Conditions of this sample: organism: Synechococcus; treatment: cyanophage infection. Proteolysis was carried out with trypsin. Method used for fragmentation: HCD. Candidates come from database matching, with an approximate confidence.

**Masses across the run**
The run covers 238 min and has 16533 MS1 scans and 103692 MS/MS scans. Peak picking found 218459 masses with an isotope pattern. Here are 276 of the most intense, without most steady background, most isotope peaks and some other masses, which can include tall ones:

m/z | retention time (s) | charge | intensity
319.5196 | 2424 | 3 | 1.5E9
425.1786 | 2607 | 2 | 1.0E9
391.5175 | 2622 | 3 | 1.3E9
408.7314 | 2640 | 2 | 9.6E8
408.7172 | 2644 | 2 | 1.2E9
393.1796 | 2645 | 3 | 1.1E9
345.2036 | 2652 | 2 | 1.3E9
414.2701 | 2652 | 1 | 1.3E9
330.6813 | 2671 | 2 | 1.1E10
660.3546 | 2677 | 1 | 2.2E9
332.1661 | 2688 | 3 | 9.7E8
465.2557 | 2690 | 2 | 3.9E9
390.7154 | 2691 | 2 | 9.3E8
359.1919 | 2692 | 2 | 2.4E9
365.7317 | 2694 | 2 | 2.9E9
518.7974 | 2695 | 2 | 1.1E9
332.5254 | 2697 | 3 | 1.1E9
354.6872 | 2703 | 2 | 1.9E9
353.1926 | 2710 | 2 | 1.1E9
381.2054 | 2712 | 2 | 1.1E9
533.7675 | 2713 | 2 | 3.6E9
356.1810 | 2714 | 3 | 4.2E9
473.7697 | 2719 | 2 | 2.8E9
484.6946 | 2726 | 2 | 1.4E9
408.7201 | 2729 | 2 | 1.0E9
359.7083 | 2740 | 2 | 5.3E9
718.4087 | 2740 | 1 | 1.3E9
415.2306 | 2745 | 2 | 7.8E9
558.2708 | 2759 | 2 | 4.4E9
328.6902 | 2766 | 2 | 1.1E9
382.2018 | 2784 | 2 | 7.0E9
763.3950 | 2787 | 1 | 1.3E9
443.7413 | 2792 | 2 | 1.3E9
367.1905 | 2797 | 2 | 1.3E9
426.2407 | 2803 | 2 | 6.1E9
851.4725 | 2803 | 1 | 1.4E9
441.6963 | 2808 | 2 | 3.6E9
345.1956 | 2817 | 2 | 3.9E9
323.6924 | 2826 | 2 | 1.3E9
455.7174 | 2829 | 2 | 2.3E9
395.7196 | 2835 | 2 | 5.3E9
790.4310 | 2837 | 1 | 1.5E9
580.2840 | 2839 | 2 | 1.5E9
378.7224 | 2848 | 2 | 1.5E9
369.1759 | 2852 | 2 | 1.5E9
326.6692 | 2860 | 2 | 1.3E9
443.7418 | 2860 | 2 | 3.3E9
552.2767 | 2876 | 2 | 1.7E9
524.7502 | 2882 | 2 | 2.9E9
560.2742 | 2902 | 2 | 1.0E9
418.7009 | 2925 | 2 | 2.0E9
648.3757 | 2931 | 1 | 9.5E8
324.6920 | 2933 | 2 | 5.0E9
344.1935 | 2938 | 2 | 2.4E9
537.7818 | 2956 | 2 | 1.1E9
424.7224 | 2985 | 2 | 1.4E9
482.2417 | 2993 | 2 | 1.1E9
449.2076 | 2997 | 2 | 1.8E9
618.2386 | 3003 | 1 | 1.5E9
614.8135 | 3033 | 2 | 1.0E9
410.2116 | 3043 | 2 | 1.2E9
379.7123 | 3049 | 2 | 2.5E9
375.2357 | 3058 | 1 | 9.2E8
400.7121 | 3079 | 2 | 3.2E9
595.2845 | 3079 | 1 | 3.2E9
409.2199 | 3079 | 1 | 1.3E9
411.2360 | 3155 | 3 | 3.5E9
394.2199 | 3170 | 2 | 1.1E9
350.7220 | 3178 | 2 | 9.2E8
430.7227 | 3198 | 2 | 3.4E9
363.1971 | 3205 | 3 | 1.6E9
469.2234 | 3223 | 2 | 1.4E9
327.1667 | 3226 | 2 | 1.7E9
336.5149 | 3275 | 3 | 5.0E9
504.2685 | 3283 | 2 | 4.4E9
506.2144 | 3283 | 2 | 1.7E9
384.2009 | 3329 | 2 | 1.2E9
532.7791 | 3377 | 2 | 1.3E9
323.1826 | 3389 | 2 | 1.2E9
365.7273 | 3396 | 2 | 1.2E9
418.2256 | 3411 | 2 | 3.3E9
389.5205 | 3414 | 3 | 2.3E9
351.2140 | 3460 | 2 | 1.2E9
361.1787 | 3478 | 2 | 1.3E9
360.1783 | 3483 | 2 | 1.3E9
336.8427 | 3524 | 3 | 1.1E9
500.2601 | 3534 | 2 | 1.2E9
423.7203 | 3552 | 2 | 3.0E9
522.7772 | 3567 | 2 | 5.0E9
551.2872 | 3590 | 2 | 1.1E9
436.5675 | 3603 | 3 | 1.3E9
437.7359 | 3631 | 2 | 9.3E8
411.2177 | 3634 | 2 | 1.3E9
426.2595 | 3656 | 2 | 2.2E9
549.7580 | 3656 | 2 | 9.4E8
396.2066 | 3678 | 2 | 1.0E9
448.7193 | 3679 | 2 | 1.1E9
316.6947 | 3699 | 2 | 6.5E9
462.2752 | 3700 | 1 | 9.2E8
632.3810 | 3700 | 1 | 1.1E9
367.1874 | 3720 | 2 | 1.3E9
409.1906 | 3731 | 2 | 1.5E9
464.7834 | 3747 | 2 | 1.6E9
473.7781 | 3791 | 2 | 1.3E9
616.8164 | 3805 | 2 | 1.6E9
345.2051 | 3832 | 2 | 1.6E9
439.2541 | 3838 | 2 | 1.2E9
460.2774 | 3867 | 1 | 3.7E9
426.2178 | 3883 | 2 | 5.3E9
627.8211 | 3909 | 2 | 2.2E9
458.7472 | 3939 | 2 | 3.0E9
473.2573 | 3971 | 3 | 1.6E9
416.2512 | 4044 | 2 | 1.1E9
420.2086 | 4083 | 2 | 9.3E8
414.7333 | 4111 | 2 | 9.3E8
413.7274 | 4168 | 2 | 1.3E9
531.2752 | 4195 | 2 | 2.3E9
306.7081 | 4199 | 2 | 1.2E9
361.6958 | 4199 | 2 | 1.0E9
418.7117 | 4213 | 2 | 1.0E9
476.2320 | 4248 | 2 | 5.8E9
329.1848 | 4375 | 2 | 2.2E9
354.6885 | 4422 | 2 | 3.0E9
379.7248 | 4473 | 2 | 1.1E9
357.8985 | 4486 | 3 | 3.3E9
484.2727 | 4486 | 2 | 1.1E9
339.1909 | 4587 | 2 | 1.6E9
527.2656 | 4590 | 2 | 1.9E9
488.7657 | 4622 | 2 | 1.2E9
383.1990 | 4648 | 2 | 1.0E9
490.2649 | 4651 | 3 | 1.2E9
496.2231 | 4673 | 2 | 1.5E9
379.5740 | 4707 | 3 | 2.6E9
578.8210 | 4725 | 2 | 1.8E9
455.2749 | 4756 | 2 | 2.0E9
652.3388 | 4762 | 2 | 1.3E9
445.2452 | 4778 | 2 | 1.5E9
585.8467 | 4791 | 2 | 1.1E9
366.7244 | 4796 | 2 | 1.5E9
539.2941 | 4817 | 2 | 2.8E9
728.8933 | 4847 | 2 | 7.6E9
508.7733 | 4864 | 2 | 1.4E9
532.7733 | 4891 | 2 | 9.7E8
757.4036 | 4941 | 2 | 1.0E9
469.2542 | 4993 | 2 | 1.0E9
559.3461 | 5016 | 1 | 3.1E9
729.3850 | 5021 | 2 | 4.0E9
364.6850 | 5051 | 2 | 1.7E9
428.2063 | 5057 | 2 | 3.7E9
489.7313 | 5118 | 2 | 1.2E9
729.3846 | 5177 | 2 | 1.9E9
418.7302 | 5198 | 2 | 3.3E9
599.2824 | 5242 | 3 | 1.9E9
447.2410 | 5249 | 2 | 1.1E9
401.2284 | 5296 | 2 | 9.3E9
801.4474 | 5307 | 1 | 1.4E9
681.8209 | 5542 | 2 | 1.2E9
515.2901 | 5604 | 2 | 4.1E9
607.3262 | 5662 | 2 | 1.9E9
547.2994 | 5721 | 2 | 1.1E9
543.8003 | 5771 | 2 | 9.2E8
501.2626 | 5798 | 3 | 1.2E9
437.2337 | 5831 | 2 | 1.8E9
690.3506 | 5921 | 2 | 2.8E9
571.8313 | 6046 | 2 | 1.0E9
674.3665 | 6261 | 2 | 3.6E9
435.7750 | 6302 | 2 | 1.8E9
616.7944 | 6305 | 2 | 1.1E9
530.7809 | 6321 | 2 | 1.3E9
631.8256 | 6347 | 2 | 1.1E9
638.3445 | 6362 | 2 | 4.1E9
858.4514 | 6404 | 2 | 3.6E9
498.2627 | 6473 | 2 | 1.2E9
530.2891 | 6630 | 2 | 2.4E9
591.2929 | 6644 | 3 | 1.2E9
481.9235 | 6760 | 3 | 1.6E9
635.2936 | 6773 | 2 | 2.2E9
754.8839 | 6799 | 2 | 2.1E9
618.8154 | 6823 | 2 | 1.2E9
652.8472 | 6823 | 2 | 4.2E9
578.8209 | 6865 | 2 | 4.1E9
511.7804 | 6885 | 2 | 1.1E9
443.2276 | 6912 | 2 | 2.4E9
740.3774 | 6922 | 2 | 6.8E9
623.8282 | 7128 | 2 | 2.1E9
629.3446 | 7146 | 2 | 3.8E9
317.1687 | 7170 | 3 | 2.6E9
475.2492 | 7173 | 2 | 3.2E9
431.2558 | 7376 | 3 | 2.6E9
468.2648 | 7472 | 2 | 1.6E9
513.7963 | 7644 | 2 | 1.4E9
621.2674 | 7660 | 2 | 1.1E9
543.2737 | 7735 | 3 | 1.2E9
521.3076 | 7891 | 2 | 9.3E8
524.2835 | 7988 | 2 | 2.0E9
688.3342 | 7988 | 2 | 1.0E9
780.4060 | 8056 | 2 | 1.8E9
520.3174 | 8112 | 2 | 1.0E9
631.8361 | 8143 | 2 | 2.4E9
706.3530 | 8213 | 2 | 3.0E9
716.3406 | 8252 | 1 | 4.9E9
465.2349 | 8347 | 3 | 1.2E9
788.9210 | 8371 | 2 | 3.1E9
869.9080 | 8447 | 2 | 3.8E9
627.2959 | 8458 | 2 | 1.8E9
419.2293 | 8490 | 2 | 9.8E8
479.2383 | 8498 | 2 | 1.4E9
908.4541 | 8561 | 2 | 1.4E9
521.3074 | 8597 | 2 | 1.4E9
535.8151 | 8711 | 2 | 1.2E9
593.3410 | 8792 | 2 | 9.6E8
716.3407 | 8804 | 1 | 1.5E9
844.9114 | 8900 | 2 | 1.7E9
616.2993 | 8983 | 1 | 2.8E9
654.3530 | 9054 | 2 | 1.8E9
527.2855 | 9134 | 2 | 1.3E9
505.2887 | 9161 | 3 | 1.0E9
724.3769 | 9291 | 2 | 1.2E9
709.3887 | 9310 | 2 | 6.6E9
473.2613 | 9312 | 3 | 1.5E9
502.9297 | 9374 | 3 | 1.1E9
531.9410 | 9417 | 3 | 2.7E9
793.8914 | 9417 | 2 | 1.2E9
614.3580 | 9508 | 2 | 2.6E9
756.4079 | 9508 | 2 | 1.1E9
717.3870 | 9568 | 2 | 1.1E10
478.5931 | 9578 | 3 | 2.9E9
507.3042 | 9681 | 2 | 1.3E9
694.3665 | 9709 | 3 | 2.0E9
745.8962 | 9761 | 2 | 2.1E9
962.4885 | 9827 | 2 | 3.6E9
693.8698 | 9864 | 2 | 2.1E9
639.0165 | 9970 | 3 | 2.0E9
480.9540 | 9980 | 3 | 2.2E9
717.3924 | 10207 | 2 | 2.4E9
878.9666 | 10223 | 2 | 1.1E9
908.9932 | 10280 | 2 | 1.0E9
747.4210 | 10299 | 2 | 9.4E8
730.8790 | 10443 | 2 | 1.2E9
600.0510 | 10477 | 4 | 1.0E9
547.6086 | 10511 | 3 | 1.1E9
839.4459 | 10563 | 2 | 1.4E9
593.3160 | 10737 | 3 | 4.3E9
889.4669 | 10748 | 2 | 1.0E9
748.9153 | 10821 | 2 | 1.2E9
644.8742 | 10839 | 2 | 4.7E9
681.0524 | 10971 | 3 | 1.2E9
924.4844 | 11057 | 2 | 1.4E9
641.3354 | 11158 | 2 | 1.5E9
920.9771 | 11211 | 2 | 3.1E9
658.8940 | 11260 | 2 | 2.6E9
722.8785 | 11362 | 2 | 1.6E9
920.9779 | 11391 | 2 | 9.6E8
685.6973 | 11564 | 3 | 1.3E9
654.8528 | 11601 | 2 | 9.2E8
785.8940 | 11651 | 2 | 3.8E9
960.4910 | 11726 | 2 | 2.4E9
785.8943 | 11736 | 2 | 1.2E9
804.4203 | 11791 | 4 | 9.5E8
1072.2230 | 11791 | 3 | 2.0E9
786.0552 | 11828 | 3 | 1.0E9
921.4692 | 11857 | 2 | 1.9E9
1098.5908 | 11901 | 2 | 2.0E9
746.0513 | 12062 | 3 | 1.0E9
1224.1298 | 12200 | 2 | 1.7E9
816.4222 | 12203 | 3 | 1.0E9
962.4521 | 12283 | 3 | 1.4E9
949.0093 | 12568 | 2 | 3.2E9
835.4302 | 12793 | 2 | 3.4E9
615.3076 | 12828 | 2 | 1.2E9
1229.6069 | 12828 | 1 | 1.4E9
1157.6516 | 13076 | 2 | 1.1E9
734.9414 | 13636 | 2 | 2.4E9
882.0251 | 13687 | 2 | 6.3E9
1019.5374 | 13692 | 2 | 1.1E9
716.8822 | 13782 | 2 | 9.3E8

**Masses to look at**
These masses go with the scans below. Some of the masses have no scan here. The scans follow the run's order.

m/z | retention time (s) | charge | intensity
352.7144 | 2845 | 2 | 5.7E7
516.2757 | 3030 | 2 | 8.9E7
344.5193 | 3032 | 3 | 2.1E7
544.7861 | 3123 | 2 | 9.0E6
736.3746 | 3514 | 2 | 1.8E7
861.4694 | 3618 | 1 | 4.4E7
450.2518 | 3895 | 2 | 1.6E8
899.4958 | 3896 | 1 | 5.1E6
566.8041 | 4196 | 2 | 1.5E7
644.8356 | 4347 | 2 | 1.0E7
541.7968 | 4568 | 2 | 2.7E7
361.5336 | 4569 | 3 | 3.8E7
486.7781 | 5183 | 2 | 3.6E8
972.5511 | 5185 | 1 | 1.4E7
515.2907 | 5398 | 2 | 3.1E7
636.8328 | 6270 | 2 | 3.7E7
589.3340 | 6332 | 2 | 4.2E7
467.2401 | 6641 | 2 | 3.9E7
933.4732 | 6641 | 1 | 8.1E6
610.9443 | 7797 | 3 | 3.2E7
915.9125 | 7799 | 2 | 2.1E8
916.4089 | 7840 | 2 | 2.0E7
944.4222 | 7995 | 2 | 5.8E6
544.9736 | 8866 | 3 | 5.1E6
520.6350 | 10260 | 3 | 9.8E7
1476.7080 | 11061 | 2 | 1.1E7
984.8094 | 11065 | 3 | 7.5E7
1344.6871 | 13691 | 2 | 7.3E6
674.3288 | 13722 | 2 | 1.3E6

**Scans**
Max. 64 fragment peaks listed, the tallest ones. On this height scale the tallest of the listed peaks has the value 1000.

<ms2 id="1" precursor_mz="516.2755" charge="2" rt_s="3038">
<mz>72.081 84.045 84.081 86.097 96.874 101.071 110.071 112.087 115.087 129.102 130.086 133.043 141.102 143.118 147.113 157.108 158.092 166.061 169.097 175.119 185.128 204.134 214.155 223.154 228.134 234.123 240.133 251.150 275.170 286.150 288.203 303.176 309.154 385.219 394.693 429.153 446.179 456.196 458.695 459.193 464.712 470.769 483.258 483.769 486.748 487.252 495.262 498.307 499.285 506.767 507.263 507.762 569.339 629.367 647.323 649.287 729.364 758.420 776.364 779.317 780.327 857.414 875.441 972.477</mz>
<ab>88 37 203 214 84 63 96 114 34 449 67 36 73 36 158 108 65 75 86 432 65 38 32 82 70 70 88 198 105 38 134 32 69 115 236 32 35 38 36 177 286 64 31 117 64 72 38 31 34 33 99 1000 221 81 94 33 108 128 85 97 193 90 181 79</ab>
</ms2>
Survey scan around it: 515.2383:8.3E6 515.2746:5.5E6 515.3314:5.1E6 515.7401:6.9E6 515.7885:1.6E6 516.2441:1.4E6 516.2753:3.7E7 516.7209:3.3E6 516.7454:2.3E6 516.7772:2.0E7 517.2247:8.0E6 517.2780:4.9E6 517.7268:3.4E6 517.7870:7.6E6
Assignment: RVEALC[+57.0215]QR
Match confidence: confident
Alternatives: -
Ions assigned: precursor-NH3 2+ (507.762) | y1 (175.119) | b5 (569.339) | L/I immonium (86.097) | y7 (875.441) | b3 (385.219) | R-NH3 immonium (112.087) | b6 (729.364) | y1-H2O (157.108) | precursor-H2O 2+ (507.263) | y5 (647.323) | b7 (857.414) | V immonium (72.081) | y6 (776.364) | y1-NH3 (158.092) | Q immonium (101.071) | y2-NH3 (286.150) | E-H2O immonium (84.045) | C(cam) immonium (133.043) | y3-NH3 (446.179) | y2 (303.176)

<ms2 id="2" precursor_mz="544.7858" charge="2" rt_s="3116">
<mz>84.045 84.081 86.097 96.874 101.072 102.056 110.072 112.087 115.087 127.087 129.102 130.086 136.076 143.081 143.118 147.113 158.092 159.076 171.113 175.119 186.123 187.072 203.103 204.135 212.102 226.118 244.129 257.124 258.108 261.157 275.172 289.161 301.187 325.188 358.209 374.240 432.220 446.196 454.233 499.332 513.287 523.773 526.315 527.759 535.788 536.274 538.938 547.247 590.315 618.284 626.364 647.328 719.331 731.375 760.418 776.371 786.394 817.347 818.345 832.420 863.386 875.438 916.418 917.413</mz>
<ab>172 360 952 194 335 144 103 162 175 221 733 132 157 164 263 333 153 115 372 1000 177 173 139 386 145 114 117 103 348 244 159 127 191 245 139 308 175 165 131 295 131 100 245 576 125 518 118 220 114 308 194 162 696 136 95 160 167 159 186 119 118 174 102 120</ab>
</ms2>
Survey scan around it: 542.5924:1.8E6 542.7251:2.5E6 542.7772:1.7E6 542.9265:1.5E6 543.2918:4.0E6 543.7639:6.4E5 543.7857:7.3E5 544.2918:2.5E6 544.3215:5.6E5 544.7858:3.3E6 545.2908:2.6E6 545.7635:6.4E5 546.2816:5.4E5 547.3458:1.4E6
Compared with scan 1, the neutral mass is about 57.02 Da heavier. Recurring here: that scan's y1, y5, y6 and y7. Moved by the same mass: that scan's b5 to 626.364, b6 to 786.394.
Assignment: [+57.0215]-RVEALC[+57.0215]QR
Match confidence: leaning
Alternatives: -
Ions assigned: y1 (175.119) | L/I immonium (86.097) | precursor-NH3 2+ (536.274) | Q immonium (101.072) | b5 (626.364) | y7 (875.438) | E-H2O immonium (84.045) | b6 (786.394) | R-NH3 immonium (112.087) | y5 (647.328) | y6 (776.371) | y1-NH3 (158.092) | E immonium (102.056) | b4 (513.287) | precursor-H2O 2+ (535.788)

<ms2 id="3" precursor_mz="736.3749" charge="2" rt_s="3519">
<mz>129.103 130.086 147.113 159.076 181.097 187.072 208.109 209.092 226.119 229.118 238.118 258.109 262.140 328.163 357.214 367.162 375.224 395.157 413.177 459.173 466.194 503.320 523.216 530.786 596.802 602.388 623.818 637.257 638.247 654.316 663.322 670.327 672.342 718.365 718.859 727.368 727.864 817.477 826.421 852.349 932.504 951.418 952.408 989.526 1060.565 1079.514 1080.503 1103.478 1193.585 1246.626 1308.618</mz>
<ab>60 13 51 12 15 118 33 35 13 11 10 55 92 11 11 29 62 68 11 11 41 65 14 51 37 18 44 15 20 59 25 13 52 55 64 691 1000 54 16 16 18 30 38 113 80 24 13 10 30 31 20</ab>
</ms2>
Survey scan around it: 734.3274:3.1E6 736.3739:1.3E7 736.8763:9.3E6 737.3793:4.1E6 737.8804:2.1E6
Assignment: QPGEAGDSQVKIDK
Match confidence: confident
Alternatives: -
Ions assigned: precursor-NH3 2+ (727.864) | precursor-H2O 2+ (727.368) | int. GE (187.072) | y9 (989.526) | y2 (262.140) | y10 (1060.565) | b4-NH3 (395.157) | y4 (503.320) | y3 (375.224) | y1-H2O (129.103) | b13-H2O 2+ (654.316) | int. GEA (258.109) | y7 (817.477) | y13 2+ (672.342) | y1 (147.113) | y10 2+ (530.786) | y12 2+ (623.818) | b5-NH3 (466.194) | b10-NH3 (952.408) | b12-H2O 2+ (596.802) | b2-NH3 (209.092) | b2-H2O (208.109) | y12 (1246.626) | b10-H2O (951.418) | b12-NH3 (1193.585) | b13 2+ (663.322) | b11-H2O (1079.514) | b13-NH3 (1308.618) | b7-NH3 (638.247) | y5 (602.388) | y8 (932.504) | b9-H2O (852.349) | b7-H2O (637.257) | b6-NH3 (523.216) | b11-NH3 (1080.503) | b2 (226.119) | y1-NH3 (130.086) | int. GE-CO (159.076) | y3-H2O (357.214) | int. ID (229.118)

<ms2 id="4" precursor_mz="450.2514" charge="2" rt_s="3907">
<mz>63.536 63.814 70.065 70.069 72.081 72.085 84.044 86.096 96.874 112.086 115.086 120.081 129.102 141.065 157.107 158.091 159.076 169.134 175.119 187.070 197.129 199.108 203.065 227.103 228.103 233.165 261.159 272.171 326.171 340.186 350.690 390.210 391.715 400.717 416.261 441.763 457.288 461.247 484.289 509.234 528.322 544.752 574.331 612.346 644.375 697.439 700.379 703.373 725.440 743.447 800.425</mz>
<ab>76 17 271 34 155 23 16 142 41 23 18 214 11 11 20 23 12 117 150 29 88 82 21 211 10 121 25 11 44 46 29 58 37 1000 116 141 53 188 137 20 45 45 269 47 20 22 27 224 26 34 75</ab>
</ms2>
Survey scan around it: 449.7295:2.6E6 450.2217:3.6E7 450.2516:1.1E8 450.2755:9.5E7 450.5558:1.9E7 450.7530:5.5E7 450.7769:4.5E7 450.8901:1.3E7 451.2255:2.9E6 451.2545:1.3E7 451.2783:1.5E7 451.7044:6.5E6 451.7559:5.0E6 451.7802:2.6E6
Assignment: VPEIASQR
Match confidence: confident
Alternatives: -
Ions assigned: y7 2+ (400.717) | P immonium (70.065) | y5 (574.331) | y6 (703.373) | int. PE (227.103) | y4 (461.247) | V immonium (72.081) | y1 (175.119) | L/I immonium (86.096) | a2 (169.134) | b2 (197.129) | int. PE-CO (199.108) | y7 (800.425) | y3 (390.210) | int. PEI (340.186) | b3 (326.171) | y7-H2O 2+ (391.715) | y1-NH3 (158.091) | R-NH3 immonium (112.086) | y1-H2O (157.107) | E-H2O immonium (84.044) | int. AS (159.076) | int. AS-H2O (141.065)
Further peaks fit a co-eluting peptide: RVLDQIR, charge 2, m/z 450.28; its peaks: y3 (416.261) | b4 (484.289) | b5 (612.346) | y5 (644.375) | y6 (743.447)

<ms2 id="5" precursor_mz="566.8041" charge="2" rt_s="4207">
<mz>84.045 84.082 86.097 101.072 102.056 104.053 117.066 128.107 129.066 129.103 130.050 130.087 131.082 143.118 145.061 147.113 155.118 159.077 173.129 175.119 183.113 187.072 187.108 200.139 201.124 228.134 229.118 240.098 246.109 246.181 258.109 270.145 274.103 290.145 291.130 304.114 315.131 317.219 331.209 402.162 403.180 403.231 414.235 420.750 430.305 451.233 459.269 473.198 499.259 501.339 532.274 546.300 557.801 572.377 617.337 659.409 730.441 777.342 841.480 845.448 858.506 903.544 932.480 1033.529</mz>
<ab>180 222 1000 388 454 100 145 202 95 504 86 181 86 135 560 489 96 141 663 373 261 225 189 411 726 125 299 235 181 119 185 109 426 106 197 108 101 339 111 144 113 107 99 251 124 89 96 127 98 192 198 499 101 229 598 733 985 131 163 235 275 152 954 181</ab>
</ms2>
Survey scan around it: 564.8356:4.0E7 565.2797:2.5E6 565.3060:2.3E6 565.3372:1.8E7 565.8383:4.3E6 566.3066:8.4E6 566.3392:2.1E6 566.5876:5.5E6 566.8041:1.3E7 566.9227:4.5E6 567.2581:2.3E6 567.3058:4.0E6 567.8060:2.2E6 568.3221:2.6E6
Assignment: VTSDLASQGVR
Match confidence: confident
Alternatives: -
Ions assigned: L/I immonium (86.097) | y9 (932.480) | b2 (201.124) | a2 (173.129) | y6 (617.337) | y5 (546.300) | Q immonium (101.072) | y1 (175.119) | b2-H2O (183.113) | y8 (845.448) | y10 (1033.529) | Q-NH3 immonium (84.045) | b4 (403.180) | y3 (331.209) | b3-H2O (270.145) | int. TSD (304.114) | precursor-H2O 2+ (557.801) | y4 (459.269)
Further peaks fit a co-eluting peptide: SGEQASAAIAVK, charge 2, m/z 566.30; its peaks: b2 (145.061) | y1 (147.113) | y2 (246.181) | b3 (274.103) | y3 (317.219) | b4 (402.162) | y4 (430.305) | b5 (473.198) | y5 (501.339) | y6 (572.377) | y7 (659.409) | y9 (858.506)

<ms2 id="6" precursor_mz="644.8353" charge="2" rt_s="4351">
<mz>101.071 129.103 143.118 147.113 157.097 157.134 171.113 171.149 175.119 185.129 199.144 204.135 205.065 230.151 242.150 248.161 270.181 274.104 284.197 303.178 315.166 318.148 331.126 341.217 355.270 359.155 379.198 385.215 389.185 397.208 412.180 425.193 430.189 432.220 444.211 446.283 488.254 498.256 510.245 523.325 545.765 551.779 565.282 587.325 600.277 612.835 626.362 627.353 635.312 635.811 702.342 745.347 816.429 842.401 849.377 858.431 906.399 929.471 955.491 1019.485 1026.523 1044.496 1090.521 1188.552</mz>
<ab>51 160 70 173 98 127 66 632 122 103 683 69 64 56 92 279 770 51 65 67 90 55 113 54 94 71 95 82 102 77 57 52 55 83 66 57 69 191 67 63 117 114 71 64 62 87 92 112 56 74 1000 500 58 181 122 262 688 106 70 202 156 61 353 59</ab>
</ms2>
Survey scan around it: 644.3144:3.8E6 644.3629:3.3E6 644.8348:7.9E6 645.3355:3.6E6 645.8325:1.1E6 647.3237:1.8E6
Assignment: VVALGM[+15.9949]PSDQQK
Match confidence: confident
Alternatives: -
Ions assigned: y6 (702.342) | b3 (270.181) | y8 (906.399) | b2 (199.144) | a2 (171.149) | y10 (1090.521) | y9 (1019.485) | y8-CH4SO (842.401) | y1 (147.113) | y1-H2O (129.103) | y10-CH4SO (1026.523) | int. AL-CO (157.134) | y7 (849.377) | y10 2+ (545.765) | int. SDQ (331.126) | int. AL (185.129) | int. ALGM[+15.9949] (389.185) | int. ALG (242.150) | precursor-CH4SO 2+ (612.835) | int. VA-CO (143.118) | y9-CH4SO (955.491) | y9 2+ (510.245) | int. VA (171.113) | int. VAL (284.197) | int. GM[+15.9949] (205.065) | b6 (587.325) | b6-CH4SO (523.325) | int. LGM[+15.9949] (318.148) | int. VALG (341.217) | y7 2+ (425.193) | Q immonium (101.071)
Further peaks fit a co-eluting peptide: VGSDALTPDEQR, charge 2, m/z 644.31; its peaks: b2 (157.097) | y1 (175.119) | y2 (303.178) | b4 (359.155) | y3 (432.220) | y6 (745.347) | y7 (858.431) | y8 (929.471) | y9 (1044.496) | y11 (1188.552)

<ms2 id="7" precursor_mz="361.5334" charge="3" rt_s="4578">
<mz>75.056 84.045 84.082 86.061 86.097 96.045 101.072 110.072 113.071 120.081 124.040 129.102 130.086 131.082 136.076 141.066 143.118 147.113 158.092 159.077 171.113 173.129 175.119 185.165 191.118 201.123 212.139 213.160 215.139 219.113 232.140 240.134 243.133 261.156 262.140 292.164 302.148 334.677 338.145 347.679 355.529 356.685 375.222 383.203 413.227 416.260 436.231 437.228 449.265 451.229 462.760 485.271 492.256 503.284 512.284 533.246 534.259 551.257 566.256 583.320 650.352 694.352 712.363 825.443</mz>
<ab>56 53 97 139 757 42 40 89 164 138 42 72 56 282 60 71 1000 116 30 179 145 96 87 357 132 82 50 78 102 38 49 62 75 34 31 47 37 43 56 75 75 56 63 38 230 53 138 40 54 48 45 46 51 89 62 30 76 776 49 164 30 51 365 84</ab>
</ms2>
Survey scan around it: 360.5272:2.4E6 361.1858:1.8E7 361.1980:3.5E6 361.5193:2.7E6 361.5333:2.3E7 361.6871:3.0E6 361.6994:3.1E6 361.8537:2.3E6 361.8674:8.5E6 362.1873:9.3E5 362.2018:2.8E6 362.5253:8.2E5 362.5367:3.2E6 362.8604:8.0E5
Assignment: GTVIEAHLDK
Match confidence: confident
Alternatives: -
Ions assigned: L/I immonium (86.097) | y6 (712.363) | a2 (131.082) | y7 2+ (413.227) | b2 (159.077) | y5 (583.320) | y1 (147.113) | K-NH3 immonium (84.082) | H immonium (110.072) | y7 (825.443) | precursor-H2O 3+ (355.529) | y6-H2O 2+ (347.679) | y1-H2O (129.102) | b2-H2O (141.066) | y3 (375.222) | b3-H2O (240.134) | y4 (512.284) | y6 2+ (356.685) | y1-NH3 (130.086) | int. EAH (338.145) | E-H2O immonium (84.045) | y6-H2O (694.352) | int. IEAH (451.229) | y5 2+ (292.164) | y8 2+ (462.760) | y2 (262.140)

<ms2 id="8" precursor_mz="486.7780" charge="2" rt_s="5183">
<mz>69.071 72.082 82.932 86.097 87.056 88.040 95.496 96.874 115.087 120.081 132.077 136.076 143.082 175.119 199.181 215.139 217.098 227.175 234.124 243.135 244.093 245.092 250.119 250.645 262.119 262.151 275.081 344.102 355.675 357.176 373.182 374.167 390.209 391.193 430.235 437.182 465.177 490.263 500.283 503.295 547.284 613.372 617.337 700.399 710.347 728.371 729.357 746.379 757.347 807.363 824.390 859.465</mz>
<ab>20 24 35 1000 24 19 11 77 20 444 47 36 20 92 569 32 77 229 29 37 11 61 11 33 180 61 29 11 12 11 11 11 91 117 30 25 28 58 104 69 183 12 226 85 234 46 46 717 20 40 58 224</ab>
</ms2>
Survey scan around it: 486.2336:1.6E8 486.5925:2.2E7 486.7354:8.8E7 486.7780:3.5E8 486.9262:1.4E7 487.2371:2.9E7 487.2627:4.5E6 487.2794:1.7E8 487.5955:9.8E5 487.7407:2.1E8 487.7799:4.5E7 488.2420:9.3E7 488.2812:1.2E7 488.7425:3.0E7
Assignment: ILENLQSR
Match confidence: confident
Alternatives: -
Ions assigned: L/I immonium (86.097) | y6 (746.379) | a2 (199.181) | b2 (227.175) | y5 (617.337) | y7 (859.465) | y1 (175.119) | y3 (390.209) | y4 (503.295) | y2 (262.151) | y6-H2O (728.371) | y6-NH3 (729.357) | int. LE (243.135) | int. LE-CO (215.139) | y7 2+ (430.235) | N immonium (87.056) | int. LEN (357.176) | y3-NH3 (373.182) | int. EN (244.093)

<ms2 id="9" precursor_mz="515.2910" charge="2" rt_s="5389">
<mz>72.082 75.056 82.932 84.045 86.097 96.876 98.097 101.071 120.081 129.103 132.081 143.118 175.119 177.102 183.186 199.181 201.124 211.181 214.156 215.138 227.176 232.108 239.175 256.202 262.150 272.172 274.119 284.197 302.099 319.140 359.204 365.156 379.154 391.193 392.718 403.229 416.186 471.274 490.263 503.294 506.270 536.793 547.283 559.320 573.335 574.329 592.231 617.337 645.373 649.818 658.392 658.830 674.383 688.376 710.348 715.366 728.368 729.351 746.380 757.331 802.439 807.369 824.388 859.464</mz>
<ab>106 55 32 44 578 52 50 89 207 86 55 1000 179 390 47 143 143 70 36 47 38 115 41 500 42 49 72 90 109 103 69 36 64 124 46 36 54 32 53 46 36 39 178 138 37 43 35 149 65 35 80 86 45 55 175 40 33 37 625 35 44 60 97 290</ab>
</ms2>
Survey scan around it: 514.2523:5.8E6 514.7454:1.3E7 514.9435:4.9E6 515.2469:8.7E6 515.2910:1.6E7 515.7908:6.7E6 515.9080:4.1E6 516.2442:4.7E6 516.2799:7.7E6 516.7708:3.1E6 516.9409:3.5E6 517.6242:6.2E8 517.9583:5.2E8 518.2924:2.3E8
Compared with scan 8, this peptide measures about 57.03 Da heavier. Recurring here: scan 8's y1, y2, y4, y5, y6 and y7. Shifted by that mass: scan 8's b2 to 284.197.
Assignment: [+57.0215]-ILENLQSR
Match confidence: leaning
Alternatives: -
Ions assigned: a1 (143.118) | y6 (746.380) | L/I immonium (86.097) | a2 (256.202) | y7 (859.464) | y1 (175.119) | y5 (617.337) | b2 (284.197) | Q immonium (101.071) | y4 (503.294) | E-H2O immonium (84.045) | y2 (262.150) | y6-NH3 (729.351) | y6-H2O (728.368)

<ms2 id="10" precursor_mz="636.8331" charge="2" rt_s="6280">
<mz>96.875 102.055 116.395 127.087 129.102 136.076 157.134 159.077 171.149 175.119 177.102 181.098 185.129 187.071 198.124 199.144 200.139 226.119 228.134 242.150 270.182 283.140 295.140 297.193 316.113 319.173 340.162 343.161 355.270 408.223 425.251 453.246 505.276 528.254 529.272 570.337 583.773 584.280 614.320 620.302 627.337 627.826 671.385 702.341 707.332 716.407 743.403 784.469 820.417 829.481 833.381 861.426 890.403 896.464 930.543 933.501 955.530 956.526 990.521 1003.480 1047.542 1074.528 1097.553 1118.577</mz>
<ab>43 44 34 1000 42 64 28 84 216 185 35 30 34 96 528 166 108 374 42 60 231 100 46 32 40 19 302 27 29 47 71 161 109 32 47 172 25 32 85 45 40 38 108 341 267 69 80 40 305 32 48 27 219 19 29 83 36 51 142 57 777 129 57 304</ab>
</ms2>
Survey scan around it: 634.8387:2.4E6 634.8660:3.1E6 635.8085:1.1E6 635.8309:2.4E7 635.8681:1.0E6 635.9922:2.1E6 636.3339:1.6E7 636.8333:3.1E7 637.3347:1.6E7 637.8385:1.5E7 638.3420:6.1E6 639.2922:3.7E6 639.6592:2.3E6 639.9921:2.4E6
Against scan 6, the neutral mass is about 16.00 Da lighter. Shared peaks include scan 6's b2, b3 and y6. Shifted by that mass: scan 6's y7 to 833.381, y8 to 890.403, y9 to 1003.480, y10 to 1074.528.
Assignment: VVALGMPSDQQK
Match confidence: fairly confident
Alternatives: -
Ions assigned: y6 (702.341) | b3 (270.182) | y8 (890.403) | a2 (171.149) | b2 (199.144) | y10 (1074.528) | y9 (1003.480) | y7 (833.381) | y1-H2O (129.102) | precursor-H2O 2+ (627.826) | y6-NH3 2+ (343.161)
Further peaks fit a co-eluting peptide: DAEGNLTPLANR, charge 2, m/z 635.83; its peaks: y1 (175.119) | b2 (187.071) | b3 (316.113) | y5 (570.337) | y6 (671.385) | y7 (784.469) | y9 (955.530)

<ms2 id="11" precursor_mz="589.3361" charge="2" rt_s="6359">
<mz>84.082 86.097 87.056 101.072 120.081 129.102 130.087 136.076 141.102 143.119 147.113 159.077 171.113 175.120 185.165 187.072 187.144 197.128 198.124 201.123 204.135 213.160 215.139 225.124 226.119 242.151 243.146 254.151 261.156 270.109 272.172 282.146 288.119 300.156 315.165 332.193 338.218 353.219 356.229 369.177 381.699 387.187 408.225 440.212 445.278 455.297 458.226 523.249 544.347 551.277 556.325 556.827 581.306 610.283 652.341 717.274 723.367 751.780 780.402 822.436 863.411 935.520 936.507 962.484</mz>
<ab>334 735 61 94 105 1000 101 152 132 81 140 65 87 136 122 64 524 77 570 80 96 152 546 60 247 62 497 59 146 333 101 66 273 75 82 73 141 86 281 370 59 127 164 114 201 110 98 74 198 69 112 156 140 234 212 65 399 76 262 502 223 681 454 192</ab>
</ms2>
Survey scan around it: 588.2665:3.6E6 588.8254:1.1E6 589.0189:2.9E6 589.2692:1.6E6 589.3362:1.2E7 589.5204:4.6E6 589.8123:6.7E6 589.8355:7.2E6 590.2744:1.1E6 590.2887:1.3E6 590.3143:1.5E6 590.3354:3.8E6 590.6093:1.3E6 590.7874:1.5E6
Assignment: not identified

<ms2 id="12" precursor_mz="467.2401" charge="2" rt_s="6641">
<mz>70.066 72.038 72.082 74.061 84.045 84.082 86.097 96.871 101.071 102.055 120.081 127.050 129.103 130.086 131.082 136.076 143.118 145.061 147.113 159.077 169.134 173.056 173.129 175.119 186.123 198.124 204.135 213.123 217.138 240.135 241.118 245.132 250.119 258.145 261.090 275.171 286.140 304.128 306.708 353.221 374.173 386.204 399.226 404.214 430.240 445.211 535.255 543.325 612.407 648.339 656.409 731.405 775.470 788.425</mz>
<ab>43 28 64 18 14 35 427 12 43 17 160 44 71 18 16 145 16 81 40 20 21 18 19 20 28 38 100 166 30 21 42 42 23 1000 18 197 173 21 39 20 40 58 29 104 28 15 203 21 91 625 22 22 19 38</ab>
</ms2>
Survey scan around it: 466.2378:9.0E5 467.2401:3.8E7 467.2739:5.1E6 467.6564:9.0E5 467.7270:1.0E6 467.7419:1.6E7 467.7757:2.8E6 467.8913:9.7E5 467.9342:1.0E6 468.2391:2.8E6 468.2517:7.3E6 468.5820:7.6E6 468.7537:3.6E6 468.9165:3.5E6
Assignment: [+57.0215]-DILMEAGK
Match confidence: fairly confident
Alternatives: D[+57.0215]ILMEAGK [doubtful]
Too few site-determining ions to place the modification firmly.
Ions assigned (first sequence): a2 (258.145) | y6 (648.339) | L/I immonium (86.097) | y5 (535.255) | y3 (275.171) | b2 (286.140) | y4 (404.214) | y2 (204.135) | a1 (145.061) | y1-H2O (129.103) | y4-H2O (386.204) | int. LM (245.132) | int. LME (374.173) | y1 (147.113) | K-NH3 immonium (84.082) | int. LM-CO (217.138) | b3 (399.226) | y2-H2O (186.123) | b1 (173.056) | y1-NH3 (130.086) | int. ME (261.090) | E immonium (102.055) | int. LMEA (445.211) | E-H2O immonium (84.045)

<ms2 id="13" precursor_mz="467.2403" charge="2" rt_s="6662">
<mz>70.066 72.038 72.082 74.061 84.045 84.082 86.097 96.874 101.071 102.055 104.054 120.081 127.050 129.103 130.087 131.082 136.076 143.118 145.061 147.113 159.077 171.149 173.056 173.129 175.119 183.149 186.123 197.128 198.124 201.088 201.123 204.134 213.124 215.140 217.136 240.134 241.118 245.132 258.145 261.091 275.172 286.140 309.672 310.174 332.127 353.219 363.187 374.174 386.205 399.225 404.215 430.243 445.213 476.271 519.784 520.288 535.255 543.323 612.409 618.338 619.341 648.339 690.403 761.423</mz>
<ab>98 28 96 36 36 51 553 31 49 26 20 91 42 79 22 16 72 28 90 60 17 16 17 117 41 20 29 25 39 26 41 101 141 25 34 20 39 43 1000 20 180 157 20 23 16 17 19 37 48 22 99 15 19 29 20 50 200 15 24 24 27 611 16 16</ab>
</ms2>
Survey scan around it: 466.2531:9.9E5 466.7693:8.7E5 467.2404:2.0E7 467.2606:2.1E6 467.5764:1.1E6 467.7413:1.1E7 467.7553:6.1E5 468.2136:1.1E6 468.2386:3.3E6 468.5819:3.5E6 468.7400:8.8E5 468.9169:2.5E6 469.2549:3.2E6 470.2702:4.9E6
The same precursor as scan 12 and at about the same time. The peaks in common include scan 12's b2, b3, y1, y2, y3, y4, y5 and y6.
Assignment: [+57.0215]-DILMEAGK
Match confidence: fairly confident
Alternatives: D[+57.0215]ILMEAGK [doubtful]
Too few site-determining ions to place the modification firmly.
Ions assigned (first sequence): a2 (258.145) | y6 (648.339) | L/I immonium (86.097) | y5 (535.255) | y3 (275.172) | b2 (286.140) | y2 (204.134) | y4 (404.215) | a1 (145.061) | y1-H2O (129.103) | y1 (147.113) | K-NH3 immonium (84.082) | y4-H2O (386.205) | int. LM (245.132) | int. LME (374.174) | E-H2O immonium (84.045) | int. LM-CO (217.136) | y2-H2O (186.123) | E immonium (102.055) | int. EA (201.088) | b3 (399.225) | y1-NH3 (130.087) | M immonium (104.054) | int. ME (261.091) | int. LMEA (445.213) | b1 (173.056) | int. MEA (332.127) | y7 (761.423)

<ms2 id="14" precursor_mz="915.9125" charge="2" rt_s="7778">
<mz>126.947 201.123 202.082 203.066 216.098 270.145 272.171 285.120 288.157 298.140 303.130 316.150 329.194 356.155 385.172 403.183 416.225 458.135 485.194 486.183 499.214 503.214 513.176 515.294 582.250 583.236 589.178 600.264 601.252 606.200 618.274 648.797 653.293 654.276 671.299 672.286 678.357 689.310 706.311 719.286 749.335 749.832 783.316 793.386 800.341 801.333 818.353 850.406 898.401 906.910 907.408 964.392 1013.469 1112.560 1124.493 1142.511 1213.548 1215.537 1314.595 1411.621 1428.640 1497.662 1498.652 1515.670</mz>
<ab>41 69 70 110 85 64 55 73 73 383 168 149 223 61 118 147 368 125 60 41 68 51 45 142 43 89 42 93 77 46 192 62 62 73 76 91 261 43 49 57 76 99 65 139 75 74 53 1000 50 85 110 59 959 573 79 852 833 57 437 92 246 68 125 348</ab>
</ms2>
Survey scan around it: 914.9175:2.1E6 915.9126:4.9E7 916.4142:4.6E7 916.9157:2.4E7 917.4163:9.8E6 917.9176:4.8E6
Assignment: DSISNTAEYGDYVSGPR
Match confidence: confident
Alternatives: -
Ions assigned: y8 (850.406) | y9 (1013.469) | y10 (1142.511) | y11 (1213.548) | y12 (1314.595) | b3-H2O (298.140) | y4 (416.225) | y14 (1515.670) | y6 (678.357) | y13 (1428.640) | y3 (329.194) | b6 (618.274) | int. SNT (303.130) | b3 (316.150) | b4 (403.183) | y5 (515.294) | y7 (793.386) | y14-NH3 (1498.652) | b4-H2O (385.172) | b2 (203.066) | precursor-H2O 2+ isotope (907.408) | y14-NH3 2+ (749.832) | b6-H2O (600.264) | y13-NH3 (1411.621) | b7-NH3 (672.286) | int. NT (216.098) | precursor-H2O 2+ (906.910) | y10-H2O (1124.493) | b6-NH3 (601.252) | y14-H2O 2+ (749.335) | b7-H2O (671.299) | b8-H2O (800.341) | b8-NH3 (801.333) | int. SNT-H2O (285.120) | a3 (288.157) | int. SN (202.082) | int. SI (201.123) | y14-H2O (1497.662) | b5-H2O (499.214) | y12-H2O 2+ (648.797) | b9-NH3 (964.392) | y2 (272.171) | b8 (818.353) | y13-NH3 2+ (706.311) | b7 (689.310)

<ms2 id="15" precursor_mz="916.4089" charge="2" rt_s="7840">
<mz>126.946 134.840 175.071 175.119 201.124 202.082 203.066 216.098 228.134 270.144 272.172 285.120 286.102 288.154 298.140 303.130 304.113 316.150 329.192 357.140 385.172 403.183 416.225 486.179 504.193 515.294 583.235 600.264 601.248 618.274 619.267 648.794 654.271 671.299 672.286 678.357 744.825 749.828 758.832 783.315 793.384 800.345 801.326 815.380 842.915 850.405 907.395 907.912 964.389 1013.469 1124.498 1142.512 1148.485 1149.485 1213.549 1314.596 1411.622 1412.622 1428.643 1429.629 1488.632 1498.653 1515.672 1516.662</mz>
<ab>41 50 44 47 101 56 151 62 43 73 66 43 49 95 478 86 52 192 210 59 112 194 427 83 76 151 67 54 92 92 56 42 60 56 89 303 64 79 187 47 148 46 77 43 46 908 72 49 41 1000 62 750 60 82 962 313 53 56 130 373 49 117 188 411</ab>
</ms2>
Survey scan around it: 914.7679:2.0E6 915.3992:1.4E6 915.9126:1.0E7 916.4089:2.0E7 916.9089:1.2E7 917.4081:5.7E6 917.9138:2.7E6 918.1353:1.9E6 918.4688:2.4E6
Assignment: DSISNTAEYGDYVSGPR at M+1
Match confidence: fairly confident
Alternatives: -
Ions assigned: y9 (1013.469) | y11 (1213.549) | y8 (850.405) | y10 (1142.512) | b3-H2O (298.140) | y4 (416.225) | y12 (1314.596) | y6 (678.357) | y3 (329.192) | b4 (403.183) | b3 (316.150) | y14 (1515.672) | b2 (203.066) | y5 (515.294) | y7 (793.384) | y13 (1428.643) | y14-NH3 (1498.653) | b4-H2O (385.172) | int. SI (201.124) | a3 (288.154) | b6-NH3 (601.248) | b6 (618.274) | b7-NH3 (672.286) | int. SNT (303.130) | y14-NH3 2+ (749.828) | b8-NH3 (801.326) | precursor-NH3 2+ (907.395) | y2 (272.172) | int. NT (216.098) | y10-H2O (1124.498) | y13-NH3 isotope (1412.622) | b7-H2O (671.299) | int. SN (202.082) | b6-H2O (600.264) | y13-NH3 (1411.622) | y1 (175.119) | b8-H2O (800.345) | a2 (175.071) | int. SNT-H2O (285.120) | y12-H2O 2+ (648.794) | b9-NH3 (964.389)

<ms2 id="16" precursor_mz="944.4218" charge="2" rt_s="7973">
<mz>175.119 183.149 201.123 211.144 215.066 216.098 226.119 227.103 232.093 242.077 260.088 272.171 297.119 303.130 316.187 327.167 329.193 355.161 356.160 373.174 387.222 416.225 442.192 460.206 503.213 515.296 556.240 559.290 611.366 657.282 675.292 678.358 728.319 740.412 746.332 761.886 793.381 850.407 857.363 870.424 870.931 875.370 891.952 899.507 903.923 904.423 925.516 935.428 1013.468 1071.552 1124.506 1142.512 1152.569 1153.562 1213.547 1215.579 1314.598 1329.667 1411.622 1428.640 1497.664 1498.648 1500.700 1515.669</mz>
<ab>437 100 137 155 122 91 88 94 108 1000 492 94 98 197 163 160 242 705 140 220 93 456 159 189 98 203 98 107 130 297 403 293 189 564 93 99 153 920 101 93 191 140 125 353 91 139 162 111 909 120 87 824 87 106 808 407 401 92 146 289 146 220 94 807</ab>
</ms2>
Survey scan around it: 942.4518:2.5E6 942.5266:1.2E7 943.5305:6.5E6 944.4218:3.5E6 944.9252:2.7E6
Relative to scan 14, the neutral mass is about 57.02 Da heavier. The peaks in common include scan 14's y7, y8, y9, y10, y11, y12, y13 and y14. Shifted by that mass: scan 14's b2 to 260.088, b3 to 373.174, b4 to 460.206, b6 to 675.292, b7 to 746.332.
Assignment: [+57.0215]-DSISNTAEYGDYVSGPR
Match confidence: leaning
Alternatives: -
Ions assigned: b2-H2O (242.077) | y8 (850.407) | y9 (1013.468) | y10 (1142.512) | y11 (1213.547) | y14 (1515.669) | b3-H2O (355.161) | b2 (260.088) | y4 (416.225) | y1 (175.119) | b6 (675.292) | y12 (1314.598) | b6-H2O (657.282) | y6 (678.358) | y13 (1428.640) | y3 (329.193) | y14-NH3 (1498.648) | b3 (373.174) | y5 (515.296) | int. SNT (303.130) | b7-H2O (728.319) | b4 (460.206) | b4-H2O (442.192) | y7 (793.381) | y13-NH3 (1411.622) | y14-H2O (1497.664) | b8 (875.370) | int. SI (201.123) | a2 (232.093) | b8-H2O (857.363) | b5-H2O (556.240) | y2 (272.171) | b7 (746.332) | int. NT (216.098) | y10-H2O (1124.506)

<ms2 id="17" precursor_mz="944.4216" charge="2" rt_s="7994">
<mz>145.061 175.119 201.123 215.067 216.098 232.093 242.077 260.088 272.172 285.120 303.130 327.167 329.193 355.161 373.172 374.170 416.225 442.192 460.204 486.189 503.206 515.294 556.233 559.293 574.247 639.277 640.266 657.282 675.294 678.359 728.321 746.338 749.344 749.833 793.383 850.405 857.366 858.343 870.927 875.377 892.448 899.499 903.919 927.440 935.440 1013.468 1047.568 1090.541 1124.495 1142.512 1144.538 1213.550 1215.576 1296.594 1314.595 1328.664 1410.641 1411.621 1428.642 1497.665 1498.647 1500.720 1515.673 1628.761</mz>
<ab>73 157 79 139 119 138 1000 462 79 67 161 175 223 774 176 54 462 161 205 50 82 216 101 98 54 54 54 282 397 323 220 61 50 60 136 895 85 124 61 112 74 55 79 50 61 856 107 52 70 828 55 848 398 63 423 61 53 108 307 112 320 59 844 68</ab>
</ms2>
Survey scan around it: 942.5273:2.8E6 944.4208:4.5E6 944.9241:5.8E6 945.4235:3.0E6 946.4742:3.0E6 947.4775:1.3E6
Relative to scan 14, this peptide measures about 57.02 Da heavier. The peaks in common include that scan's y7, y8, y9, y10, y11, y12, y13 and y14. Moved by the same mass: that scan's b2 to 260.088, b3 to 373.172, b4 to 460.204, b6 to 675.294, b7 to 746.338.
Assignment: [+57.0215]-DSISNTAEYGDYVSGPR
Match confidence: leaning
Alternatives: -
Ions assigned: b2-H2O (242.077) | y8 (850.405) | y9 (1013.468) | y11 (1213.550) | y14 (1515.673) | y10 (1142.512) | b3-H2O (355.161) | b2 (260.088) | y4 (416.225) | y12 (1314.595) | b6 (675.294) | y6 (678.359) | y14-NH3 (1498.647) | y13 (1428.642) | b6-H2O (657.282) | y3 (329.193) | b7-H2O (728.321) | y5 (515.294) | b4 (460.204) | b3 (373.172) | b4-H2O (442.192) | int. SNT (303.130) | y1 (175.119) | a2 (232.093) | y7 (793.383) | b8-NH3 (858.343) | int. NT (216.098) | b8 (875.377) | y14-H2O (1497.665) | y13-NH3 (1411.621) | b5-H2O (556.233) | b8-H2O (857.366) | y2 (272.172) | int. SI (201.123) | a1 (145.061) | y10-H2O (1124.495) | y15 (1628.761) | int. SNT-H2O (285.120) | y12-H2O (1296.594) | b7 (746.338) | y14-NH3 2+ (749.833) | b5 (574.247) | int. SNTA (374.170) | y13-H2O (1410.641)

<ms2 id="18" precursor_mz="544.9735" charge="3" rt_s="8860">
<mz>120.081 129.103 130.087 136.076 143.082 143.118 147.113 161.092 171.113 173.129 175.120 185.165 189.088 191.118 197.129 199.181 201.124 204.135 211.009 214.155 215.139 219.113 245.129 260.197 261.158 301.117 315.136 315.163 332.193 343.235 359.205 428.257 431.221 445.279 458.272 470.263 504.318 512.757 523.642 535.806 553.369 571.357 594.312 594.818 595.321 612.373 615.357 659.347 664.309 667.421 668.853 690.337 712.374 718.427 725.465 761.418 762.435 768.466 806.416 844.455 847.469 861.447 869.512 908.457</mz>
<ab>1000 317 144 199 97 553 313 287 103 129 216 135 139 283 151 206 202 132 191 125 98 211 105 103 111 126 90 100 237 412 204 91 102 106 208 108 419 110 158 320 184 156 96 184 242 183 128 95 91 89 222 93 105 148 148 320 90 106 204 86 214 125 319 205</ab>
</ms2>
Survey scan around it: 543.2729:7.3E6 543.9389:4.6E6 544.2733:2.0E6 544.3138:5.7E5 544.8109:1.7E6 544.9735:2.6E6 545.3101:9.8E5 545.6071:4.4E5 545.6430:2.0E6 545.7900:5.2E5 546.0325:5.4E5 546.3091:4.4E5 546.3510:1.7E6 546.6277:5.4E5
Assignment: [+57.0215]-LKELALM[+15.9949]EQPFIK
Match confidence: leaning
Alternatives: LK[+57.0215]ELALM[+15.9949]EQPFIK [doubtful]
Too few site-determining ions to place the modification firmly.
Ions assigned (first sequence): F immonium (120.081) | a1 (143.118) | y4 (504.318) | y6 (761.418) | y1-H2O (129.103) | y1 (147.113) | y10-NH3 2+ isotope (595.321) | y7 (908.457) | y10-NH3 2+ (594.818) | b5 (612.373) | precursor-CH4SO 3+ (523.642) | b6 (725.465) | y1-NH3 (130.087) | y3 2+ (204.135) | y5-NH3 (615.357) | b1 (171.113) | y2 (260.197) | y11-NH3 2+ (659.347) | b3 (428.257) | y7-CH4SO (844.455)

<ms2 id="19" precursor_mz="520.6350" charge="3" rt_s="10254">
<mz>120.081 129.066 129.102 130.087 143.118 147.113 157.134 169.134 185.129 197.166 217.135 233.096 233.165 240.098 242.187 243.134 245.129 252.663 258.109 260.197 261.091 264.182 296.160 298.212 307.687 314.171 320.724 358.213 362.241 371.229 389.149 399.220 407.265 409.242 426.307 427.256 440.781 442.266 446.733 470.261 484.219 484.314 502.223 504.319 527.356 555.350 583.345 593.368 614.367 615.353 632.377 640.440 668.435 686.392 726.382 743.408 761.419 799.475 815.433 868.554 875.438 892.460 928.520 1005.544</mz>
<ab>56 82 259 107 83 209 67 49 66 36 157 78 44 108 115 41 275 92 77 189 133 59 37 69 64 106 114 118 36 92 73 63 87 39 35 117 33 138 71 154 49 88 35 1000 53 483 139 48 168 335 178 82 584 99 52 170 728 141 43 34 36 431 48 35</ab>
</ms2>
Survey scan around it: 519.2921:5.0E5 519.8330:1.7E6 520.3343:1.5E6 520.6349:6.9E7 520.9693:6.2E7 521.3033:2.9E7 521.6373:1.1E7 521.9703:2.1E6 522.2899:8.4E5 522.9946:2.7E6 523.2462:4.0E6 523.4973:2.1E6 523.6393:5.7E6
Assignment: LKELALMEQPFIK
Match confidence: confident
Alternatives: -
Ions assigned: y4 (504.319) | y6 (761.419) | b6 (668.435) | b5 (555.350) | y7 (892.460) | y5-NH3 (615.353) | int. PF (245.129) | y1-H2O (129.102) | y1 (147.113) | y2 (260.197) | y5 (632.377) | y6-H2O (743.408) | int. PF-CO (217.135) | b7 (799.475) | int. KELA (442.266) | int. ME (261.091) | int. PFI (358.213) | int. ELAL (427.256) | b2 (242.187) | int. EQ-H2O (240.098) | y1-NH3 (130.087) | int. ELA (314.171) | y4 2+ (252.663) | b3 (371.229) | b4 (484.314) | y3 (407.265) | a6 (640.440) | int. ME-CO (233.096) | int. EQ (258.109) | int. MEQ (389.149) | y7 2+ (446.733) | int. LAL (298.212) | int. LA-CO (157.134) | int. LA (185.129) | F immonium (120.081) | a5 (527.356) | b8 (928.520) | int. EL (243.134) | int. ELA-H2O (296.160) | y7-NH3 (875.438) | y8 (1005.544)

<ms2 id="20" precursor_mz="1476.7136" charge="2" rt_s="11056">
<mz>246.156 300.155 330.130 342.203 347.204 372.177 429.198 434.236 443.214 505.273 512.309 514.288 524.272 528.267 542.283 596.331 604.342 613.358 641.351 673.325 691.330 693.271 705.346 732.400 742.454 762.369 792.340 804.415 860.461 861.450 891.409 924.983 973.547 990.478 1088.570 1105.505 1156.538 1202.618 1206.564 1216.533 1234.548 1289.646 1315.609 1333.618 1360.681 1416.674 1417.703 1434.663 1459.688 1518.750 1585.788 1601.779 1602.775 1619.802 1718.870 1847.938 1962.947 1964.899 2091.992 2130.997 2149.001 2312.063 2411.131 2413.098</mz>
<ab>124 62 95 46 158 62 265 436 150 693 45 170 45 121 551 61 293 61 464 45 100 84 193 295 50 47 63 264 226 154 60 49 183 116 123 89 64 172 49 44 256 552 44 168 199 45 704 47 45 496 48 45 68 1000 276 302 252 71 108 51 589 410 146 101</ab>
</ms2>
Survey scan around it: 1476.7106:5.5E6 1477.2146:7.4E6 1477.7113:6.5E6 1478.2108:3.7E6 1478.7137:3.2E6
Assignment: VAEEIVYGEDEVTTGASNDLQQVASTAR
Match confidence: confident
Alternatives: -
Ions assigned: y16 (1619.802) | y14 (1417.703) | y5 (505.273) | y21 (2149.001) | y12 (1289.646) | b5 (542.283) | y15 (1518.750) | b6 (641.351) | y4 (434.236) | y22 (2312.063) | y7 (732.400) | y6 (604.342) | y17 (1718.870) | b4 (429.198) | b7 (804.415) | b11 (1234.548) | y19 (1962.947) | y8 (860.461) | y13 (1360.681) | y9 (973.547) | y11 (1202.618) | a5 (514.288) | b12 (1333.618) | y3 (347.204) | int. AEEI (443.214) | y23 (2411.131) | y2 (246.156) | y10 (1088.570) | b9 (990.478) | y20 (2091.992) | int. AEE (330.130) | b10 (1105.505) | y16-NH3 (1602.775) | y22 2+ (1156.538) | b3 (300.155) | int. EEI (372.177) | a6 (613.358) | y21-H2O (2130.997) | b13 (1434.663) | int. EIV (342.203) | y16-H2O (1601.779) | b5-H2O (524.272) | b11-H2O (1216.533) | b12-H2O (1315.609)

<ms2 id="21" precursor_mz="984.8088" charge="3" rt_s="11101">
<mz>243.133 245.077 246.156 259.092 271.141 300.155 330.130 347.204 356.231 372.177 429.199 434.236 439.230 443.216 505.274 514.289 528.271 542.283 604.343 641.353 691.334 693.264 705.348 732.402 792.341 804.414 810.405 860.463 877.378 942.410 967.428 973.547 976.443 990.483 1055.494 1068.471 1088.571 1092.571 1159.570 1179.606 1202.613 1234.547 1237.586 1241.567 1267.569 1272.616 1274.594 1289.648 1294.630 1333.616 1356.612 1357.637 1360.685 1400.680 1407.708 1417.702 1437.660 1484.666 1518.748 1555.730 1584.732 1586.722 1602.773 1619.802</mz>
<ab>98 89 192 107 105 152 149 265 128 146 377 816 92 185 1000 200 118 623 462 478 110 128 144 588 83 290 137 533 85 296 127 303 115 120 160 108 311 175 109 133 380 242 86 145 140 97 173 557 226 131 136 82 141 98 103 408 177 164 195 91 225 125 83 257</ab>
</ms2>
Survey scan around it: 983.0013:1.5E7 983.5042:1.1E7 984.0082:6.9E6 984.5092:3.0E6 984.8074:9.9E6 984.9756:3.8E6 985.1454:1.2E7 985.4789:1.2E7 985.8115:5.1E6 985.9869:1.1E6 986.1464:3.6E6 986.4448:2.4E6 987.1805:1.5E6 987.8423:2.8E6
Same neutral mass as scan 20, at another charge. Recurring here: scan 20's y9, y10, y11, y12, y13, y14, y15 and y16.
Assignment: VAEEIVYGEDEVTTGASNDLQQVASTAR
Match confidence: confident
Alternatives: -
Ions assigned: y5 (505.274) | y4 (434.236) | b5 (542.283) | y7 (732.402) | y12 (1289.648) | y8 (860.463) | b6 (641.353) | y6 (604.343) | y14 (1417.702) | y11 (1202.613) | b4 (429.199) | y10 (1088.571) | y9 (973.547) | b7 (804.414) | y3 (347.204) | y16 (1619.802) | b11 (1234.547) | a5 (514.289) | y15 (1518.748) | y2 (246.156) | int. AEEI (443.216) | b3 (300.155) | int. AEE (330.130) | int. EEI (372.177) | y13 (1360.685) | y16 2+ (810.405) | b12 (1333.616) | b9 (990.483) | int. EE (259.092) | int. EI (243.133) | y14-NH3 (1400.680) | y12-NH3 (1272.616) | int. ED (245.077) | y16-NH3 (1602.773)

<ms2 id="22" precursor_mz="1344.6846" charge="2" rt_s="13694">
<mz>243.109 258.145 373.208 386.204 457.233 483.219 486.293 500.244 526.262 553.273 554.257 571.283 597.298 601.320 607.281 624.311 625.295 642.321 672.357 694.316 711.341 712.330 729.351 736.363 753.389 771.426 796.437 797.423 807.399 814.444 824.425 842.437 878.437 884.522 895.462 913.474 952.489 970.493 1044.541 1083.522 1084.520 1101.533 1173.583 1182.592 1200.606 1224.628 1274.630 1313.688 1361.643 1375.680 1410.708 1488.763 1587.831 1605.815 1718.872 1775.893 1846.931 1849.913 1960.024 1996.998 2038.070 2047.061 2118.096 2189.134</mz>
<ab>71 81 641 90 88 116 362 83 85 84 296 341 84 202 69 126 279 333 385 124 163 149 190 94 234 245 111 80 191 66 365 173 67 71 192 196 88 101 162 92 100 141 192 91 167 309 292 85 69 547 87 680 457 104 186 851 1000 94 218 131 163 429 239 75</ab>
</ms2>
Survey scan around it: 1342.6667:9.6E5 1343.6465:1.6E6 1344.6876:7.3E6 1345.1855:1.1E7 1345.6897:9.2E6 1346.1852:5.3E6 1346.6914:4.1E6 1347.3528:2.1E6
Assignment: SGLQNAASIAGMVLTTEC[+57.0215]IVADLPEK
Match confidence: confident
Alternatives: -
Ions assigned: y17 (1846.931) | y16 (1775.893) | y13 (1488.763) | y3 (373.208) | y12 (1375.680) | y14 (1587.831) | y19 (2047.061) | y6 (672.357) | b9-H2O (824.425) | y4 (486.293) | b6 (571.283) | b7 (642.321) | b6-NH3 (554.257) | y11 (1274.630) | b7-NH3 (625.295) | y7 (771.426) | y20 (2118.096) | y18 (1960.024) | y5 (601.320) | b10 (913.474) | y10 (1173.583) | b10-H2O (895.462) | b8 (729.351) | y15 (1718.872) | b9 (842.437) | b13 (1200.606) | b8-H2O (711.341) | y9 (1044.541) | b8-NH3 (712.330) | b12 (1101.533) | b7-H2O (624.311) | b5-NH3 (483.219) | b11 (970.493) | b12-NH3 (1084.520) | b12-H2O (1083.522) | b13-H2O (1182.592) | b4 (386.204) | b11-H2O (952.489) | b14 (1313.688) | b6-H2O (553.273) | b5 (500.244) | b3 (258.145) | y21 (2189.134) | int. QN (243.109) | a9 (814.444)

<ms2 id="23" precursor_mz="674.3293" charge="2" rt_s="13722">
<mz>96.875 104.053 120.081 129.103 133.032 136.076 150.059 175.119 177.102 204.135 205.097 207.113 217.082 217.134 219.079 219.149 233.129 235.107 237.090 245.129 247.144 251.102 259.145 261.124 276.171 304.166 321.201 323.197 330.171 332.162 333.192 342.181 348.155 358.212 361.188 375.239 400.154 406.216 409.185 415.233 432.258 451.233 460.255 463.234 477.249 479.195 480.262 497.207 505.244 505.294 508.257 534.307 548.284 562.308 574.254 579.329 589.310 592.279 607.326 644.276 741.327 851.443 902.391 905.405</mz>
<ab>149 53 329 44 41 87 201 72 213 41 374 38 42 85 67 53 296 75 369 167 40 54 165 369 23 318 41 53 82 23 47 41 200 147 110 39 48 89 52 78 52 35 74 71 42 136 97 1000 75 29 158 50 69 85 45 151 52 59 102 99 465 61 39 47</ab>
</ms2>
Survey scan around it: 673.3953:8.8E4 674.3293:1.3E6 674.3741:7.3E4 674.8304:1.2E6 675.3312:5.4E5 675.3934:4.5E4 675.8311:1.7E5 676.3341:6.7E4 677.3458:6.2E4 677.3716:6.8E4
Assignment: GFVFGVPFPYSM
Match confidence: confident
Alternatives: -
Ions assigned: y4 (497.207) | y6 (741.327) | b2 (205.097) | int. PY (261.124) | y2 (237.090) | F immonium (120.081) | b3 (304.166) | int. PY-CO (233.129) | a2 (177.102) | y1 (150.059) | int. PYS (348.155) | int. PF (245.129) | b5 (508.257) | a6 (579.329) | y4-H2O (479.195) | b6 (607.326) | y5 (644.276) | a5 (480.262) | Y immonium (136.076) | int. PF-CO (217.134) | int. PFPY (505.244) | y2-H2O (219.079) | b8 (851.443) | int. PFPYS (592.279) | int. YS (251.102) | M immonium (104.053) | int. FV-CO (219.149) | b6-H2O (589.310) | y3 (400.154) | int. PFP (342.181) | int. FV (247.144) | b4 (451.233) | a3 (276.171)

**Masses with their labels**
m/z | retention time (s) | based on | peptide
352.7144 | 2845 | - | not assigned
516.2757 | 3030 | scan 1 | RVEALC[+57.0215]QR
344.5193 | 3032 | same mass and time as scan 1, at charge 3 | RVEALC[+57.0215]QR
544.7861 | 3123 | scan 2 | [+57.0215]-RVEALC[+57.0215]QR (uncertain)
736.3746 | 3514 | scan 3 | QPGEAGDSQVKIDK
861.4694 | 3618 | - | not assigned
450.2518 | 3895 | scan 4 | VPEIASQR
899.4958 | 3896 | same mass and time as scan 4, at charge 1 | VPEIASQR
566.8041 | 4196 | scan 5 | VTSDLASQGVR
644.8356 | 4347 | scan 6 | VVALGM[+15.9949]PSDQQK
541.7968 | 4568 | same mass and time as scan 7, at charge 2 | GTVIEAHLDK
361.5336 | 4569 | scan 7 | GTVIEAHLDK
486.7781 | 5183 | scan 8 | ILENLQSR
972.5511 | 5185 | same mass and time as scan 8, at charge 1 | ILENLQSR
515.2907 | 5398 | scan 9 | [+57.0215]-ILENLQSR (uncertain)
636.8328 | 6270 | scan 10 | VVALGMPSDQQK
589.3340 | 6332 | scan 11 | not assigned
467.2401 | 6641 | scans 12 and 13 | [+57.0215]-DILMEAGK (site uncertain)
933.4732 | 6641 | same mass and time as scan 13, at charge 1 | [+57.0215]-DILMEAGK (site uncertain)
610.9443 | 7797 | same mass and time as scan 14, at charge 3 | DSISNTAEYGDYVSGPR
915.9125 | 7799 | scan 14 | DSISNTAEYGDYVSGPR
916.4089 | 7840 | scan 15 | DSISNTAEYGDYVSGPR at M+1
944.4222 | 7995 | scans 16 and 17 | [+57.0215]-DSISNTAEYGDYVSGPR (uncertain)
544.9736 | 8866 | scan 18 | [+57.0215]-LKELALM[+15.9949]EQPFIK (site uncertain)
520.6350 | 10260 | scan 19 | LKELALMEQPFIK
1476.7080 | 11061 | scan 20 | VAEEIVYGEDEVTTGASNDLQQVASTAR
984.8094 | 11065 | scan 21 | VAEEIVYGEDEVTTGASNDLQQVASTAR
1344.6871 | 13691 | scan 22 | SGLQNAASIAGMVLTTEC[+57.0215]IVADLPEK
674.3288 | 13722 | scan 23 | GFVFGVPFPYSM